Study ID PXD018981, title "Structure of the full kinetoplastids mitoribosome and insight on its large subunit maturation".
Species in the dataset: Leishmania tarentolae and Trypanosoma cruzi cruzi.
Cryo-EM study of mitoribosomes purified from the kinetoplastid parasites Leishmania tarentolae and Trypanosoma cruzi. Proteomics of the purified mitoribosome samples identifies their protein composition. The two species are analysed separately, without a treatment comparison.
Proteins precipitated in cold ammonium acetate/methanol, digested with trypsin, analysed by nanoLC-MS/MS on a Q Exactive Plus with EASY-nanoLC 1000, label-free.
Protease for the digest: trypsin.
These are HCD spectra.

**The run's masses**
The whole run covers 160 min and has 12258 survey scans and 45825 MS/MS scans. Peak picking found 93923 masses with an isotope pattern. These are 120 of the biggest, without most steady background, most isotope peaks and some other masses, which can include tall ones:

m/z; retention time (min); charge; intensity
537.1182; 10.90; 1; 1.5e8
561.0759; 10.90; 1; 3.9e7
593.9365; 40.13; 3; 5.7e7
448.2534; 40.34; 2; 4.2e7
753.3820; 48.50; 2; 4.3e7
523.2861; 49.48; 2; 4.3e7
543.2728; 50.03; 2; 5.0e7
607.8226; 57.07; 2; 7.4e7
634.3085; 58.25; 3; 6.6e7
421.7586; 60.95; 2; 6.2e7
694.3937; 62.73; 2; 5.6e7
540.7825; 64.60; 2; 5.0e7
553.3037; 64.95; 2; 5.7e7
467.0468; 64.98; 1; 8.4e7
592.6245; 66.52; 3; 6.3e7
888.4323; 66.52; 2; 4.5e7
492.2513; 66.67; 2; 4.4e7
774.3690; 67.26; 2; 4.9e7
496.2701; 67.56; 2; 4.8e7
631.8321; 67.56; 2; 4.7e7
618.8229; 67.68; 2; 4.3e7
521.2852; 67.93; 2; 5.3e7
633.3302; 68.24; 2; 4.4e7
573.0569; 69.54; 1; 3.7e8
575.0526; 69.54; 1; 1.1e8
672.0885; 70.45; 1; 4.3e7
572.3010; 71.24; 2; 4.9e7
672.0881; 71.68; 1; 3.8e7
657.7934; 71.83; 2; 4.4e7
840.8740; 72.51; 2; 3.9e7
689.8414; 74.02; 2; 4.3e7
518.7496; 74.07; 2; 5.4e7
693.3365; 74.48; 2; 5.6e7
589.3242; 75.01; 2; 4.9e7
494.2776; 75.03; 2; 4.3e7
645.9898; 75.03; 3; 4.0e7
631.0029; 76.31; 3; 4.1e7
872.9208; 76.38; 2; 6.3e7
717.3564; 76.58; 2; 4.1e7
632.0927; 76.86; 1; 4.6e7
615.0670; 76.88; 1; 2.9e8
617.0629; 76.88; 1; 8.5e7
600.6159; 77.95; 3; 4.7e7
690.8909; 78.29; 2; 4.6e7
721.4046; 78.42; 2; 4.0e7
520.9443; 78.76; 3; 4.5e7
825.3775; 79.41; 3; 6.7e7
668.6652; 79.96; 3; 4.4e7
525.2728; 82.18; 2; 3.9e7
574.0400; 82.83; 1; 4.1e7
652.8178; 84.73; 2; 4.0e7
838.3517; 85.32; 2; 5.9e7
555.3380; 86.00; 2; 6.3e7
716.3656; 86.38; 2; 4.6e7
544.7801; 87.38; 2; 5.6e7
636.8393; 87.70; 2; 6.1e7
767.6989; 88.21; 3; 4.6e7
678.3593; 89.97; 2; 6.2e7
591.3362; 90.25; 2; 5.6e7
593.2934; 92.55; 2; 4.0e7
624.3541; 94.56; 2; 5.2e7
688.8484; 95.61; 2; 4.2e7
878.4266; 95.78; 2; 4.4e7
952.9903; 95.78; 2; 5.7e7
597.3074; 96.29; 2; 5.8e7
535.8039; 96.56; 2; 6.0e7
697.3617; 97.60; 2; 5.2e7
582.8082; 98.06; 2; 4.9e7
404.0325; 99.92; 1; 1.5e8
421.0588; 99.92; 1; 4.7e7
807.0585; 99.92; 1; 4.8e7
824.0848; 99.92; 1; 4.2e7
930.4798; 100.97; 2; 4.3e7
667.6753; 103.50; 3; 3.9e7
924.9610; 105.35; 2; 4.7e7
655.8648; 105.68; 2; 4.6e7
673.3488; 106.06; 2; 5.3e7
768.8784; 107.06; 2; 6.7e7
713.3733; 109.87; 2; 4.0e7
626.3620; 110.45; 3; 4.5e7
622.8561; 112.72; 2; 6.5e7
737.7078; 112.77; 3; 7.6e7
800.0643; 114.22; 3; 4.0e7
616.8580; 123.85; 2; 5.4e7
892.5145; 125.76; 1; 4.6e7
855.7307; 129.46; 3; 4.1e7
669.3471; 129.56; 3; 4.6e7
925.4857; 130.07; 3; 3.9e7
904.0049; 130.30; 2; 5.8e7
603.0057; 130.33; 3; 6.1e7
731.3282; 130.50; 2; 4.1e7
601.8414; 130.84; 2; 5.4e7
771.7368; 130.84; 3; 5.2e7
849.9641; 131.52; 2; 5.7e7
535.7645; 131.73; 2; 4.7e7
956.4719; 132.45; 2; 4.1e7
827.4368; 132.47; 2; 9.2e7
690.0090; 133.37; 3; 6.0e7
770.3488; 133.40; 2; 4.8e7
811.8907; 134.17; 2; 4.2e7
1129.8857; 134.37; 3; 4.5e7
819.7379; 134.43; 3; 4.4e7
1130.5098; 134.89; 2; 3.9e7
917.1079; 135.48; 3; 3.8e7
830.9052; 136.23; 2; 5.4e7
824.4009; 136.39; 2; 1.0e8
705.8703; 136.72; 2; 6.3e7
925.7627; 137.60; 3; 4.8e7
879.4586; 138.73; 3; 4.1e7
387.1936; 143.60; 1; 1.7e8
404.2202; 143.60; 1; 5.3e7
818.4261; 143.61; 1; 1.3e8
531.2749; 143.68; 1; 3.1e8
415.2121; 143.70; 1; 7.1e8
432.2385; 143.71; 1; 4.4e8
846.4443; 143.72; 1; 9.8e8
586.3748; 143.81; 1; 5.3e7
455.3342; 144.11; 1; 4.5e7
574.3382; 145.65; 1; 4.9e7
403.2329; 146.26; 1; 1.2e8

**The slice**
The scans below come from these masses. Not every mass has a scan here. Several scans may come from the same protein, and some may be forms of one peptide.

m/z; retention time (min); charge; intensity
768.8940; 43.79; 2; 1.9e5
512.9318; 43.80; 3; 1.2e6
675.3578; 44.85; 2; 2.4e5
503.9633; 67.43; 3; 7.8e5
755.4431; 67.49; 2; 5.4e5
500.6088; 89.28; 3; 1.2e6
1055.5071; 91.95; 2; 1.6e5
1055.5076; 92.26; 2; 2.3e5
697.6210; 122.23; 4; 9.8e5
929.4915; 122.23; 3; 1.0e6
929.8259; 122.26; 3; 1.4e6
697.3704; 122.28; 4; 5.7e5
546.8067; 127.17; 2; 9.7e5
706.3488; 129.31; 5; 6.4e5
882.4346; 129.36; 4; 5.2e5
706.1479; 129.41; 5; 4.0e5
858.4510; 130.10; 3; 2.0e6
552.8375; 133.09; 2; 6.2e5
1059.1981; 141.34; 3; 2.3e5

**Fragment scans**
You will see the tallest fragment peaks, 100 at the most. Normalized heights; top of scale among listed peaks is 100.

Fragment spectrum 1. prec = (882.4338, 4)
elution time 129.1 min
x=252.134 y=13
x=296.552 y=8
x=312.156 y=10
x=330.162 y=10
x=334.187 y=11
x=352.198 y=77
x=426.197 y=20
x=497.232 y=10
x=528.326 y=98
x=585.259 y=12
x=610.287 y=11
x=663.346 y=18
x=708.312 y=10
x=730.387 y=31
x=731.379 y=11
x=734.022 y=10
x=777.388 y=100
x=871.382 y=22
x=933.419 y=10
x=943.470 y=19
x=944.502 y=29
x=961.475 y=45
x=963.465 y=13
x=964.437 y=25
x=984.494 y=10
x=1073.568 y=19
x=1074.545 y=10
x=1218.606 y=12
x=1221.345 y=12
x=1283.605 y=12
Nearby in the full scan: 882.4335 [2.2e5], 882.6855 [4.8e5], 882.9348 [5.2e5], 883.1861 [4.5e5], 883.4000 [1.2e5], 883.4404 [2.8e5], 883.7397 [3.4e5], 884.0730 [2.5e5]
Best match: TLHPDVNPSPTAAEDFAEAKQAYETLSDPQKR
Confidence: fairly high
Source protein: Chaperone protein DNAJ, putative (LtaPh_0409100, A0A640K813)
Identified fragments: 312.156 internal PDV, 334.187 b3-H2O, 352.198 b3, 426.197 internal PDVN, 528.326 y4, 610.287 internal PDVNPS, 663.346 b6, 730.387 y6, 777.388 b7, 943.470 b9-H2O, 961.475 b9, 1073.568 y9, 1218.606 y10-H2O

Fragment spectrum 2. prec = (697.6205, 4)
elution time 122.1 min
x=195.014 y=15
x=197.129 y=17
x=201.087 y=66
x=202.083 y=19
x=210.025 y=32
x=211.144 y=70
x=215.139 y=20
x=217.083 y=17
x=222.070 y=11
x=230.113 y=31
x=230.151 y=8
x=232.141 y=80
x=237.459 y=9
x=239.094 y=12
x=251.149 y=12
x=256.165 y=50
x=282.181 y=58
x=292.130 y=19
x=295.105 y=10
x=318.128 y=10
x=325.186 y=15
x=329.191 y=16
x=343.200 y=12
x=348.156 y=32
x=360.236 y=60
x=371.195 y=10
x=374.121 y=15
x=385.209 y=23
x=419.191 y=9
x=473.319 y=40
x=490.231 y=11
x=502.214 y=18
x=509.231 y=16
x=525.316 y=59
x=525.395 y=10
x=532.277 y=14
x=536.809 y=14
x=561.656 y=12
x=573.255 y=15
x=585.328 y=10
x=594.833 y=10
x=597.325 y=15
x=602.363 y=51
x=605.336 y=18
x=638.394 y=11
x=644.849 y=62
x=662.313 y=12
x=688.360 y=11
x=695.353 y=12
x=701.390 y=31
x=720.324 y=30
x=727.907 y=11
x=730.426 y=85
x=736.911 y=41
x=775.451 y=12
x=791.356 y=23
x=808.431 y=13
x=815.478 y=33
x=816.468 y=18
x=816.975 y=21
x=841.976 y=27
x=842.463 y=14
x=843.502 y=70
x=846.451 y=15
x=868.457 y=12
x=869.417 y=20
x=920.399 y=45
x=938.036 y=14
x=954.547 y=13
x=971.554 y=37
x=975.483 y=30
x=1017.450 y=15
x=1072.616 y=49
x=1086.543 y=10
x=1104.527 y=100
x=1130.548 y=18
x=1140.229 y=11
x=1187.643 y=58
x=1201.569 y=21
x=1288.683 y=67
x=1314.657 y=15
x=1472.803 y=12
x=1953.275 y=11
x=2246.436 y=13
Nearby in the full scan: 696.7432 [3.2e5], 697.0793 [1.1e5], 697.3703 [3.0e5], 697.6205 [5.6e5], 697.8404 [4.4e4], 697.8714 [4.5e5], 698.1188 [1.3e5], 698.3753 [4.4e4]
Best match: AIAEFAKDEEPLALTDTQLQELKGR via the M+1 peak
Confidence: high
Source protein: Chaperone protein DNAJ, putative (LtaPh_0409100, A0A640K813)
Identified fragments: 197.129 internal LT-H2O, 201.087 internal AE, 211.144 internal PL, 215.139 internal LT, 217.083 internal TD, 230.113 internal TQ, 232.141 y2, 256.165 b3, 282.181 internal PLA, 318.128 internal TDT, 325.186 internal TQL-H2O, 343.200 internal TQL, 348.156 internal AEF, 360.236 y3, 371.195 internal LQE, 374.121 internal DEE, 385.209 b4, 419.191 internal AEFA, 473.319 y4, 502.214 internal KDEE, 532.277 b5, 536.809 y9(2+), 561.656 y15(3+), 585.328 y5-NH3, 602.363 y5, 644.849 y11(2+), 701.390 y12(2+), 727.907 y13-H2O(2+), 730.426 y6, 736.911 y13(2+), 841.976 y15(2+), 843.502 y7, 846.451 b8, 954.547 y8-NH3, 971.554 y8, 975.483 b9, 1072.616 y9, 1104.527 b10, 1187.643 y10, 1201.569 b11, 1288.683 y11, 1314.657 b12, 1472.803 y13

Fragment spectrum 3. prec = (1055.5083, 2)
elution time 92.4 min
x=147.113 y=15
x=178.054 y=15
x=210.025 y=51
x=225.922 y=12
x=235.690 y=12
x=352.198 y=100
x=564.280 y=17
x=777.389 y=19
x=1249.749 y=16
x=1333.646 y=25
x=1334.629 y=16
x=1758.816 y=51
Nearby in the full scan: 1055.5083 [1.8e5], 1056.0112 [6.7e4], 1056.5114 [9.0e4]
Best match: TLHPDVNPSPTAAEDFAEAK
Confidence: low
Source protein: Chaperone protein DNAJ, putative (LtaPh_0409100, A0A640K813), if the peptide is right
Identified fragments: 147.113 y1, 352.198 b3, 564.280 b5, 777.389 b7, 1758.816 y17

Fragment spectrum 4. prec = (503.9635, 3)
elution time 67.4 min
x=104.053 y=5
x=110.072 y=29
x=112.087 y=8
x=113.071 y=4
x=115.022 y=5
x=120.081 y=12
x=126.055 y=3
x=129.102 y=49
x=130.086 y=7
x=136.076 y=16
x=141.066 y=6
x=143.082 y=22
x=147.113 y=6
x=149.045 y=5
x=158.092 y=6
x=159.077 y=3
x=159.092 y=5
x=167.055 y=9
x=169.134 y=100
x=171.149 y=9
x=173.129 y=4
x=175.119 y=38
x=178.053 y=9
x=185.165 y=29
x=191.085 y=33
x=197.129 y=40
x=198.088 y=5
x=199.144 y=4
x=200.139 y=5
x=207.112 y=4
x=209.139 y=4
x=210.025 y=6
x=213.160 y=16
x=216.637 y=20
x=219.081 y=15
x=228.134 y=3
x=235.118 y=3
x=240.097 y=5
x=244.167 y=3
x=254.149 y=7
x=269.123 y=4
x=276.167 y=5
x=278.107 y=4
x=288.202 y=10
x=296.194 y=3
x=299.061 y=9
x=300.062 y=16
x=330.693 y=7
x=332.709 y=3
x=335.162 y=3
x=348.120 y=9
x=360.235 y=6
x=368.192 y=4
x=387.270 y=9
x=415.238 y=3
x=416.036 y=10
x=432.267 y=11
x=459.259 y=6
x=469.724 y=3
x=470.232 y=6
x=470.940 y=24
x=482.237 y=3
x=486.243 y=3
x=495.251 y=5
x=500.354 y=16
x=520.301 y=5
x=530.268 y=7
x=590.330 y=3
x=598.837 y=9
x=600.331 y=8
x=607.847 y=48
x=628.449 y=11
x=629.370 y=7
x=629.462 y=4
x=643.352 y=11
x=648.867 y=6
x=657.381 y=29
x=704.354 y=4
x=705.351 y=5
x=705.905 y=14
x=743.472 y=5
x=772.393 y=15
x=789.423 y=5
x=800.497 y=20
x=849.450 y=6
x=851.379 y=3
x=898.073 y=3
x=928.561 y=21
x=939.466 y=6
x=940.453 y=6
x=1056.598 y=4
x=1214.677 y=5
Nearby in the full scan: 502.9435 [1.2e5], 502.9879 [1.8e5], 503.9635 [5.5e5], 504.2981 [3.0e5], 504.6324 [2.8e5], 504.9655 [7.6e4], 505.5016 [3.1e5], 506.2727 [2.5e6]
Best match: VPVGTQQGDKLVLR
Confidence: high
Source protein: Chaperone protein DNAJ, putative (LtaPh_0409100, A0A640K813)
Identified fragments: 112.087 immonium R-NH3, 158.092 y1-NH3, 169.134 a2, 175.119 y1, 197.129 b2, 254.149 internal PVG, 288.202 y2, 296.194 b3, 387.270 y3, 470.940 y13(3+), 500.354 y4, 520.301 y9-NH3(2+), 598.837 y11-H2O(2+), 607.847 y11(2+), 628.449 y5, 648.867 y12-NH3(2+), 657.381 y12(2+), 705.905 y13(2+), 743.472 y6, 800.497 y7, 928.561 y8, 1056.598 y9, 1214.677 y11

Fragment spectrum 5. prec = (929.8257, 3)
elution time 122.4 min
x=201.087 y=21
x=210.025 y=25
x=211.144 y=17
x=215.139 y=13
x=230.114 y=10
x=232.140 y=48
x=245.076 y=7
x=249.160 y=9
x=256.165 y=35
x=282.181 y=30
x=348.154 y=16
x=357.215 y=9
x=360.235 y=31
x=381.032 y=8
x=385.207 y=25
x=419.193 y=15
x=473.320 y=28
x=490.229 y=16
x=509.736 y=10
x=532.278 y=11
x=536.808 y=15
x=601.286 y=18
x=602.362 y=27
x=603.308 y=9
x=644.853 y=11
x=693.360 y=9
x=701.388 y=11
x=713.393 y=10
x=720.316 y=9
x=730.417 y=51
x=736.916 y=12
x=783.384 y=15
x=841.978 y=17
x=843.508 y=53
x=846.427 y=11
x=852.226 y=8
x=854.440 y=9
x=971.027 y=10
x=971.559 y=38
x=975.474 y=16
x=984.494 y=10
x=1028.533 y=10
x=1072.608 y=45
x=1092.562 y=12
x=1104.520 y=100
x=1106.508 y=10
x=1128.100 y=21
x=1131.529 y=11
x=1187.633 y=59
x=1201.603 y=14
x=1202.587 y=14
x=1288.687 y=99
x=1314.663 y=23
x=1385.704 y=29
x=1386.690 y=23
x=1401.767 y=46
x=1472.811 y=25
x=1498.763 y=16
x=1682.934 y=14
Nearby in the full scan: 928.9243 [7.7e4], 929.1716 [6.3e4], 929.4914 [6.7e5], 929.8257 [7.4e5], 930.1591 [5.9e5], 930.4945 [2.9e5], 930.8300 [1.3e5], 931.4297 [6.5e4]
Best match: AIAEFAKDEEPLALTDTQLQELKGR via the M+1 peak
Confidence: high
Source protein: Chaperone protein DNAJ, putative (LtaPh_0409100, A0A640K813)
Identified fragments: 201.087 internal AE, 211.144 internal PL, 215.139 internal LT, 230.114 internal TQ, 232.140 y2, 245.076 internal DE, 256.165 b3, 282.181 internal PLA, 348.154 internal AEF, 357.215 a4, 360.235 y3, 385.207 b4, 419.193 internal AEFA, 473.320 y4, 532.278 b5, 536.808 y9(2+), 601.286 b11(2+), 602.362 y5, 603.308 b6, 644.853 y11(2+), 693.360 b13(2+), 701.388 y12(2+), 713.393 b7-H2O, 730.417 y6, 736.916 y13(2+), 841.978 y15(2+), 843.508 y7, 846.427 b8, 971.027 y17(2+), 971.559 y8, 975.474 b9, 1028.533 y18(2+), 1072.608 y9, 1092.562 y19(2+), 1104.520 b10, 1128.100 y20(2+), 1187.633 y10, 1288.687 y11, 1314.663 b12, 1385.704 b13, 1401.767 y12, 1472.811 y13, 1498.763 b14, 1682.934 y15

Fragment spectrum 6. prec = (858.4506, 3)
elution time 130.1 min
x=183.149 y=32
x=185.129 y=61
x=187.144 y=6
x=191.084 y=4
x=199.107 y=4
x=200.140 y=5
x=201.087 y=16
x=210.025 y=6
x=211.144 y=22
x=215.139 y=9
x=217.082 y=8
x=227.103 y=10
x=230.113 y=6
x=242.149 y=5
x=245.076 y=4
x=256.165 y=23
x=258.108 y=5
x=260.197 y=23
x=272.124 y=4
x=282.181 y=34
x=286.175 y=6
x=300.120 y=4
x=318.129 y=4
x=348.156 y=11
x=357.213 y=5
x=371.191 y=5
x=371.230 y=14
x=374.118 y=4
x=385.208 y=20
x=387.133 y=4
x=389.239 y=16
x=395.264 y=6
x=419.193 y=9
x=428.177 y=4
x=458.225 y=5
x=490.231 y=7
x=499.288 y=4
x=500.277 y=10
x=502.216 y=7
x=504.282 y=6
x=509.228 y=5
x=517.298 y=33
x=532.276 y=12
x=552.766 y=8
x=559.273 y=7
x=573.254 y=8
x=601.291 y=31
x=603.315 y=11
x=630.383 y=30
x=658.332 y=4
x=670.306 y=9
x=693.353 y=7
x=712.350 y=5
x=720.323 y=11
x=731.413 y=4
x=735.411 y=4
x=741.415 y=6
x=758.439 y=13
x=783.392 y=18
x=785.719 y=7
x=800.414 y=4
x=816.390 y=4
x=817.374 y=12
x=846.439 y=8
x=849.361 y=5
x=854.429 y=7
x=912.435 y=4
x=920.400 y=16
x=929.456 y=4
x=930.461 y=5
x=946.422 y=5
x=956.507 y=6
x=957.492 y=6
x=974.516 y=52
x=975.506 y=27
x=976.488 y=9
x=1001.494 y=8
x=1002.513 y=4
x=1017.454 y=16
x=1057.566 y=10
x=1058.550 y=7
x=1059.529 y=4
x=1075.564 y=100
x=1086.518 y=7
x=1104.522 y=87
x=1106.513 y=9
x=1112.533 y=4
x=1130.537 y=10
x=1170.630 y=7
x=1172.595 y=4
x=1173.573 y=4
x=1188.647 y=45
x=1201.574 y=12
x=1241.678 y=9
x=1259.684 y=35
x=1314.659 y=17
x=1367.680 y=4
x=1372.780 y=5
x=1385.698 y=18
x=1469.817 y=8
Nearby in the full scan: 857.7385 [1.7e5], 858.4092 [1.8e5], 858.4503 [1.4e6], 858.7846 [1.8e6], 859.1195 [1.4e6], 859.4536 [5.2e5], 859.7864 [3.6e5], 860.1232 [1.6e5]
Best match: AIAEFAKDEEPLALTDTQLQELK
Confidence: high
Source protein: Chaperone protein DNAJ, putative (LtaPh_0409100, A0A640K813)
Identified fragments: 183.149 internal PL-CO, 185.129 b2, 187.144 internal LT-CO, 199.107 internal EP-CO, 200.140 internal AK, 201.087 internal AE, 211.144 internal PL, 215.139 internal LT, 217.082 internal TD, 227.103 internal EP, 230.113 internal TQ, 242.149 internal QL, 245.076 internal DE, 256.165 b3, 258.108 internal QE, 260.197 y2, 282.181 internal PLA, 286.175 internal ALT, 300.120 internal TDT-H2O, 318.129 internal TDT, 348.156 internal AEF, 357.213 a4, 371.191 internal LQE, 371.230 y3-H2O, 374.118 internal DEE, 385.208 b4, 389.239 y3, 395.264 internal PLAL, 419.193 internal AEFA, 458.225 internal DTQL, 499.288 y4-H2O, 500.277 y4-NH3, 502.216 internal KDEE, 504.282 a5, 517.298 y4, 532.276 b5, 552.766 b10(2+), 601.291 b11(2+), 603.315 b6, 630.383 y5, 693.353 b13(2+), 731.413 b7, 735.411 y13(2+), 741.415 y6-NH3, 758.439 y6, 800.414 b15(2+), 846.439 b8, 956.507 y8-H2O, 957.492 y8-NH3, 974.516 y8, 1075.564 y9, 1086.518 b10-H2O, 1104.522 b10, 1170.630 y10-H2O, 1173.573 a11, 1188.647 y10, 1201.574 b11, 1241.678 y11-H2O, 1259.684 y11, 1314.659 b12, 1367.680 b13-H2O, 1372.780 y12, 1385.698 b13, 1469.817 y13

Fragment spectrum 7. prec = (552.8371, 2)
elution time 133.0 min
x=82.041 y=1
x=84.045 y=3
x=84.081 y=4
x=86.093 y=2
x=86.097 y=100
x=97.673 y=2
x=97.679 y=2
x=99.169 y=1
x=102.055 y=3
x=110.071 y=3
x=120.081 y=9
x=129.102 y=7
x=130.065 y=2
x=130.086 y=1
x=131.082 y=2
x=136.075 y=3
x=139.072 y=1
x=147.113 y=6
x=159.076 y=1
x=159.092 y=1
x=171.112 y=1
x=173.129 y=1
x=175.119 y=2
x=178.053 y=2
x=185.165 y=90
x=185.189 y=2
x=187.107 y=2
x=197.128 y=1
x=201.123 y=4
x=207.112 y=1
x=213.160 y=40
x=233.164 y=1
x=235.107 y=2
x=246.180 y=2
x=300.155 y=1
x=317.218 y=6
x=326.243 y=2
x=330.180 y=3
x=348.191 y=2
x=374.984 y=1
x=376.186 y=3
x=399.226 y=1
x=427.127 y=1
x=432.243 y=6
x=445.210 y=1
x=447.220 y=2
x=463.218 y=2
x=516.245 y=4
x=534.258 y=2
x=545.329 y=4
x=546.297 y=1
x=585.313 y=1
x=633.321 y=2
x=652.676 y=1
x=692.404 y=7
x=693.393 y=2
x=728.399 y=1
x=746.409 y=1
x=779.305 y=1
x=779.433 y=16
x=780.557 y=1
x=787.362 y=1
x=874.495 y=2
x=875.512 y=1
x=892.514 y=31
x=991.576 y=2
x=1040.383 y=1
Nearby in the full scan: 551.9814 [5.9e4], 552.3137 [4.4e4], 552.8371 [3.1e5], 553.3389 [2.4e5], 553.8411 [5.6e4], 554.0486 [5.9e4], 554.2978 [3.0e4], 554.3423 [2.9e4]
Best match: LVLSFLDAVK
Confidence: high
Source protein: Chaperone protein DNAJ, putative (LtaPh_0409100, A0A640K813)
Identified fragments: 84.081 immonium K-NH3, 86.097 immonium L/I, 120.081 immonium F, 129.102 y1-H2O, 130.086 y1-NH3, 147.113 y1, 171.112 internal AV, 173.129 internal LS-CO, 185.165 a2, 201.123 internal LS, 207.112 internal SF-CO, 213.160 b2, 235.107 internal SF, 246.180 y2, 300.155 internal LDA, 317.218 y3, 326.243 b3, 330.180 internal LSF-H2O, 348.191 internal LSF, 376.186 internal FLD, 399.226 internal LDAV, 432.243 y4, 447.220 internal FLDA, 463.218 internal SFLD, 545.329 y5, 692.404 y6, 779.433 y7, 874.495 y8-H2O, 892.514 y8, 991.576 y9

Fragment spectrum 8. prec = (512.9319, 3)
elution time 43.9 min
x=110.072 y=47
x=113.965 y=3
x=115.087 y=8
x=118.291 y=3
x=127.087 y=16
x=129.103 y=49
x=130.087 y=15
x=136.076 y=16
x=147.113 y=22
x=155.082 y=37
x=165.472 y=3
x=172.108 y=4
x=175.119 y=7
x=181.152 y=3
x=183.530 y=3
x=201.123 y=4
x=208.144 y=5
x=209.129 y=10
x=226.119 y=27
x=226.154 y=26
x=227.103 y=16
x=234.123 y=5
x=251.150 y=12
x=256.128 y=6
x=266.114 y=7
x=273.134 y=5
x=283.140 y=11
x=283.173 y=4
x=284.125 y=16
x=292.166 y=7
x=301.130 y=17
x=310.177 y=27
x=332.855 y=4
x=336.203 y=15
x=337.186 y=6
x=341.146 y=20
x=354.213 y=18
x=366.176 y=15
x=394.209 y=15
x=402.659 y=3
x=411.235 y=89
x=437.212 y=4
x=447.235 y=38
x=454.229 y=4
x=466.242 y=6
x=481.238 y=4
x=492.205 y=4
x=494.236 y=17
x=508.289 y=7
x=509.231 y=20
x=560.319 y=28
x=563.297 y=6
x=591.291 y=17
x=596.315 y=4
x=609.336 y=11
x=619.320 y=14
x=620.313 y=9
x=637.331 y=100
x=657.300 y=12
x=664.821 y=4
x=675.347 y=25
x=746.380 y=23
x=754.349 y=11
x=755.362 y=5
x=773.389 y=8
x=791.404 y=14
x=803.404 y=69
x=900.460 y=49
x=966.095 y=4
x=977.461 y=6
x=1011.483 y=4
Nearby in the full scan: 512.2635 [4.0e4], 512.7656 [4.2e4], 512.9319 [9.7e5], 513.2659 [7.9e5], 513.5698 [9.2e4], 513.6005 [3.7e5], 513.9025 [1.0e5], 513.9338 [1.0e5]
Best match: KPQGPEPGADIHYK
Confidence: high
Source protein: Chaperone protein DNAJ, putative (LtaPh_0409100, A0A640K813)
Identified fragments: 110.072 immonium H, 127.087 internal GP-CO, 129.103 y1-H2O, 130.087 y1-NH3, 136.076 immonium Y, 147.113 y1, 155.082 internal GP, 208.144 b2-H2O, 209.129 b2-NH3, 226.119 internal PQ, 226.154 b2, 227.103 internal PE, 251.150 internal IH, 266.114 internal GPE-H2O, 273.134 internal HY-CO, 283.140 internal PQG, 284.125 internal GPE, 292.166 y2-H2O, 301.130 internal HY, 310.177 y2, 336.203 b3-H2O, 337.186 b3-NH3, 341.146 internal PGAD, 354.213 b3, 366.176 internal DIH, 394.209 b4-NH3, 411.235 b4, 437.212 internal ADIH, 447.235 y3, 454.229 internal PGADI, 508.289 b5, 560.319 y4, 591.291 internal PGADIH, 609.336 a6, 619.320 b6-H2O, 637.331 b6, 675.347 y5, 746.380 y6, 773.389 b8-H2O, 791.404 b8, 803.404 y7, 900.460 y8, 977.461 b10, 1011.483 y9-H2O

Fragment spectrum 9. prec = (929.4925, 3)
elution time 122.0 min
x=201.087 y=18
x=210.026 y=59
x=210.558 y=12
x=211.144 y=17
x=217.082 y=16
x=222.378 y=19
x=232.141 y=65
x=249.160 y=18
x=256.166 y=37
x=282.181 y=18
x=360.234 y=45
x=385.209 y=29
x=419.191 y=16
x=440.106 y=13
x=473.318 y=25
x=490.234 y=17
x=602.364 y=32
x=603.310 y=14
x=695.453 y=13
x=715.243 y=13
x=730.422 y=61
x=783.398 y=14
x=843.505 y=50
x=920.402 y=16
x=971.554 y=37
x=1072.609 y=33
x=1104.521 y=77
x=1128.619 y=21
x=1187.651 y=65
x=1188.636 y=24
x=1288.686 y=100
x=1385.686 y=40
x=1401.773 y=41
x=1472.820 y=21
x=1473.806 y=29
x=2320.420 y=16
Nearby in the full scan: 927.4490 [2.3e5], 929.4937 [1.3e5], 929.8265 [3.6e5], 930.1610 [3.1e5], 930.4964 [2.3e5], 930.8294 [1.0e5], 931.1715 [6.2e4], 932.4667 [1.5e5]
Against scan 6, the neutral mass is about 213.13 Da heavier. Shared peaks include that scan's b3, b4, b6, b10 and b13. Shifted by that mass: scan 6's y2 to 473.318 (y4 here), y3 to 602.364 (y5 here), y4 to 730.422 (y6 here), y5 to 843.505 (y7 here), y6 to 971.554 (y8 here).
Best match: AIAEFAKDEEPLALTDTQLQELKGR
Confidence: high
Source protein: Chaperone protein DNAJ, putative (LtaPh_0409100, A0A640K813)
Identified fragments: 201.087 internal AE, 211.144 internal PL, 217.082 internal TD, 232.141 y2, 256.166 b3, 282.181 internal PLA, 360.234 y3, 385.209 b4, 419.191 internal AEFA, 473.318 y4, 602.364 y5, 603.310 b6, 730.422 y6, 843.505 y7, 971.554 y8, 1072.609 y9, 1104.521 b10, 1187.651 y10, 1288.686 y11, 1385.686 b13, 1401.773 y12, 1472.820 y13

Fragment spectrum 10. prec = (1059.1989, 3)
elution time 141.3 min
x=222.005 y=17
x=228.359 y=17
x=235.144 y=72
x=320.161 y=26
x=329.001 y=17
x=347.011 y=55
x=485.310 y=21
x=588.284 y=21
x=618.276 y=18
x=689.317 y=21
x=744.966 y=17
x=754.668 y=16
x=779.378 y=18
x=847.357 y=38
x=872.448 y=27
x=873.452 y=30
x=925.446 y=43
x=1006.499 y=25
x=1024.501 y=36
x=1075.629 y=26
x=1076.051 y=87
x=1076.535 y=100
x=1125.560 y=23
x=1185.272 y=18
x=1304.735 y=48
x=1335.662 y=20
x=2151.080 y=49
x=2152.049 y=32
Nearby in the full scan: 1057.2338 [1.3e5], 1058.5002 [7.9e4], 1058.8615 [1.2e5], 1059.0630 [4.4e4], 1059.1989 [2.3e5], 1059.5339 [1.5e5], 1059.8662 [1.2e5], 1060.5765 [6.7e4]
Best match: not identified

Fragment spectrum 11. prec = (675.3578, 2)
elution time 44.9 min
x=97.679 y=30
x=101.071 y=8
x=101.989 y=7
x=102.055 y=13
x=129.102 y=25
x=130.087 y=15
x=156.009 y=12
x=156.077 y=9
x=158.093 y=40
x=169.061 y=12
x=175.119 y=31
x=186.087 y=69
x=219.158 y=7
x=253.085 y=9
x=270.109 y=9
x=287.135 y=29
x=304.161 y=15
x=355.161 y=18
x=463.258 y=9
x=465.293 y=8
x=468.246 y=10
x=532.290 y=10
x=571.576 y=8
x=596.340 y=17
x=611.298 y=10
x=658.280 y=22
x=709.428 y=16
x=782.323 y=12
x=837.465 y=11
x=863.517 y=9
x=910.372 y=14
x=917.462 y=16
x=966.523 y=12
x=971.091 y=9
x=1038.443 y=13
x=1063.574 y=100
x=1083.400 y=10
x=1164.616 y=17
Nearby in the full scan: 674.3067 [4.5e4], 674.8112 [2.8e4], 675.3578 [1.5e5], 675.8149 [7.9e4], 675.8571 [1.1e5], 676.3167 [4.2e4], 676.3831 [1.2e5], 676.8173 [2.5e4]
Best match: NATPEQIKSAYK
Confidence: high
Source protein: Chaperone protein DNAJ, putative (LtaPh_0409100, A0A640K813)
Identified fragments: 101.071 immonium Q, 102.055 immonium E, 129.102 y1-H2O, 130.087 y1-NH3, 158.093 a2, 169.061 b2-NH3, 186.087 b2, 270.109 b3-NH3, 287.135 b3, 355.161 internal PEQ, 468.246 y4, 532.290 y9(2+), 596.340 y5, 709.428 y6, 966.523 y8, 1063.574 y9, 1164.616 y10

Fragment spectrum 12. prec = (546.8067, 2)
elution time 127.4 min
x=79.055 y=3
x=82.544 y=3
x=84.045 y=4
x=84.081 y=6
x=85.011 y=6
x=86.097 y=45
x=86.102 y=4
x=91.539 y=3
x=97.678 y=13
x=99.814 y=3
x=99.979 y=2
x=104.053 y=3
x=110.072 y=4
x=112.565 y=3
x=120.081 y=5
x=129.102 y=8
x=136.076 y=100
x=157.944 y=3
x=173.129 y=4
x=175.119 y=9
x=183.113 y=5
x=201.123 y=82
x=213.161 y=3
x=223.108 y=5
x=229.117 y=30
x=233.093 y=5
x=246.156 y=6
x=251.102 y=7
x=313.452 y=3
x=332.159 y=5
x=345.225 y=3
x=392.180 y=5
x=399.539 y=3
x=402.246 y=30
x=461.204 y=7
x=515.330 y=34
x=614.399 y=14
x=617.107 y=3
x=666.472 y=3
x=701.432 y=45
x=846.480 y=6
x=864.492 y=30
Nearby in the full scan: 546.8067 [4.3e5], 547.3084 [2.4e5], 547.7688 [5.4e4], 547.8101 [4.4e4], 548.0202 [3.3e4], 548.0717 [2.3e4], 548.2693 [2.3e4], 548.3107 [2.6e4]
Best match: DLYSVLGVAR
Confidence: high
Source protein: Chaperone protein DNAJ, putative (LtaPh_0409100, A0A640K813)
Identified fragments: 86.097 immonium L/I, 136.076 immonium Y, 175.119 y1, 201.123 a2, 213.161 internal VL, 223.108 internal YS-CO, 229.117 b2, 233.093 internal YS-H2O, 246.156 y2, 251.102 internal YS, 345.225 y3, 392.180 b3, 402.246 y4, 461.204 b4-H2O, 515.330 y5, 614.399 y6, 701.432 y7, 846.480 y8-H2O, 864.492 y8

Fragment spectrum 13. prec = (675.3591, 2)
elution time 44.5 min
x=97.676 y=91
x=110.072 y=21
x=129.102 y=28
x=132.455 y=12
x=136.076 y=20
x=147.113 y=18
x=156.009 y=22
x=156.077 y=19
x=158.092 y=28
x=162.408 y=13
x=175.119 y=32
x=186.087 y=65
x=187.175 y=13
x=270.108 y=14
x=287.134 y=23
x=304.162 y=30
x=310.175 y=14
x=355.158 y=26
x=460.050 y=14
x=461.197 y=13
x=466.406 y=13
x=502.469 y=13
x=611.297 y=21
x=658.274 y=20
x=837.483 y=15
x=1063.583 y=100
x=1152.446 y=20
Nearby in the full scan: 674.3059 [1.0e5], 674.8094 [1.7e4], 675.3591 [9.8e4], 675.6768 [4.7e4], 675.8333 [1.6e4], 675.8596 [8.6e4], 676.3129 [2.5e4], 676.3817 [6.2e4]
The same precursor as scan 11 and at about the same time. Recurring here: scan 11's b2, b3 and y9.
Best match: NATPEQIKSAYK
Confidence: fairly high
Source protein: Chaperone protein DNAJ, putative (LtaPh_0409100, A0A640K813)
Identified fragments: 129.102 y1-H2O, 136.076 immonium Y, 147.113 y1, 158.092 a2, 186.087 b2, 270.108 b3-NH3, 287.134 b3, 310.175 y2, 355.158 internal PEQ, 837.483 y7, 1063.583 y9

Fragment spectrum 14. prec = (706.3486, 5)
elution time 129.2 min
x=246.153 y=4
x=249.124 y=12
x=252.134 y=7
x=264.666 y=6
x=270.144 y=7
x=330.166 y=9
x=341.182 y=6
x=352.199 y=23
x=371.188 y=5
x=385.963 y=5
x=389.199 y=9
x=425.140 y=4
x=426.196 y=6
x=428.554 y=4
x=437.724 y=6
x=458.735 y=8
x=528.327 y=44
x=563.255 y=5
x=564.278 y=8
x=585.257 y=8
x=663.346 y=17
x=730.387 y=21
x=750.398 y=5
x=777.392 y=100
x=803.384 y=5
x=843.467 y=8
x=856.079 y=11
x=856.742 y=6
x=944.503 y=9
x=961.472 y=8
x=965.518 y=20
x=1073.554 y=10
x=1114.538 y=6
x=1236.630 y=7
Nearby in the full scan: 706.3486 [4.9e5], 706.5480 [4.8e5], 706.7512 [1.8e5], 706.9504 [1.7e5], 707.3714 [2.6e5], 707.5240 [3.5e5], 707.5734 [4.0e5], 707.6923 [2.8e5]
Best match: TLHPDVNPSPTAAEDFAEAKQAYETLSDPQKR via the M+1 peak
Confidence: fairly high
Source protein: Chaperone protein DNAJ, putative (LtaPh_0409100, A0A640K813)
Identified fragments: 252.134 internal PTA-H2O, 264.666 y4(2+), 270.144 internal PTA, 341.182 internal PTAA, 352.199 b3, 389.199 b7(2+), 426.196 internal PDVN, 437.724 b8(2+), 528.327 y4, 564.278 b5, 663.346 b6, 730.387 y6, 777.392 b7, 843.467 y7, 856.079 y23(3+), 944.503 y8, 961.472 b9, 1073.554 y9, 1236.630 y10

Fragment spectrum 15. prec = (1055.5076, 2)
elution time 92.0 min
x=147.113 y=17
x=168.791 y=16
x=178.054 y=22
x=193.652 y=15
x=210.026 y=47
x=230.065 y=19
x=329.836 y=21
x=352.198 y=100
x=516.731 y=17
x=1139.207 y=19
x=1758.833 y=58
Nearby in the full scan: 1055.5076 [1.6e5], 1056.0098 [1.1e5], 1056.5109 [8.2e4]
Best match: TLHPDVNPSPTAAEDFAEAK
Confidence: low
Source protein: Chaperone protein DNAJ, putative (LtaPh_0409100, A0A640K813), if the peptide is right
Identified fragments: 147.113 y1, 352.198 b3, 1758.833 y17

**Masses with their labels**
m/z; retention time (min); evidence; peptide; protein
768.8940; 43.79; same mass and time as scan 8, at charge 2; KPQGPEPGADIHYK; Chaperone protein DNAJ, putative (A0A640K813)
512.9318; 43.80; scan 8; KPQGPEPGADIHYK; Chaperone protein DNAJ, putative (A0A640K813)
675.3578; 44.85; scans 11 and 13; NATPEQIKSAYK; Chaperone protein DNAJ, putative (A0A640K813)
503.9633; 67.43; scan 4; VPVGTQQGDKLVLR; Chaperone protein DNAJ, putative (A0A640K813)
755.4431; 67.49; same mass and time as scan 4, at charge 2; VPVGTQQGDKLVLR; Chaperone protein DNAJ, putative (A0A640K813)
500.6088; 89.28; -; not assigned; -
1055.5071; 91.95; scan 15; TLHPDVNPSPTAAEDFAEAK (uncertain); Chaperone protein DNAJ, putative (A0A640K813), if the peptide is right
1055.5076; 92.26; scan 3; TLHPDVNPSPTAAEDFAEAK (uncertain); Chaperone protein DNAJ, putative (A0A640K813), if the peptide is right
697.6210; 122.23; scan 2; AIAEFAKDEEPLALTDTQLQELKGR via the M+1 peak; Chaperone protein DNAJ, putative (A0A640K813)
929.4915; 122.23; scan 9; AIAEFAKDEEPLALTDTQLQELKGR; Chaperone protein DNAJ, putative (A0A640K813)
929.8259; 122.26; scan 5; AIAEFAKDEEPLALTDTQLQELKGR via the M+1 peak; Chaperone protein DNAJ, putative (A0A640K813)
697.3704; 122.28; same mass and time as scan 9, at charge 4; AIAEFAKDEEPLALTDTQLQELKGR; Chaperone protein DNAJ, putative (A0A640K813)
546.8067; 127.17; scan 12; DLYSVLGVAR; Chaperone protein DNAJ, putative (A0A640K813)
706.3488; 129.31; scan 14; TLHPDVNPSPTAAEDFAEAKQAYETLSDPQKR via the M+1 peak; Chaperone protein DNAJ, putative (A0A640K813)
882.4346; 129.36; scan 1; TLHPDVNPSPTAAEDFAEAKQAYETLSDPQKR; Chaperone protein DNAJ, putative (A0A640K813)
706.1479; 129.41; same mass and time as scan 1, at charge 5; TLHPDVNPSPTAAEDFAEAKQAYETLSDPQKR; Chaperone protein DNAJ, putative (A0A640K813)
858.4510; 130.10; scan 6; AIAEFAKDEEPLALTDTQLQELK; Chaperone protein DNAJ, putative (A0A640K813)
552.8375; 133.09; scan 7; LVLSFLDAVK; Chaperone protein DNAJ, putative (A0A640K813)
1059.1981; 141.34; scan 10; not assigned; -

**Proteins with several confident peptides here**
- Scans 1, 2, 4, 5, 6, 7, 8, 9, 11, 12, 13 and 14: 8 peptides of Chaperone protein DNAJ, putative (LtaPh_0409100, A0A640K813). These scans cover residues 92-113, 118-149, 229-252, 415-428 and 462-486 of its 493 residues. Scans 3 and 15 may belong here too.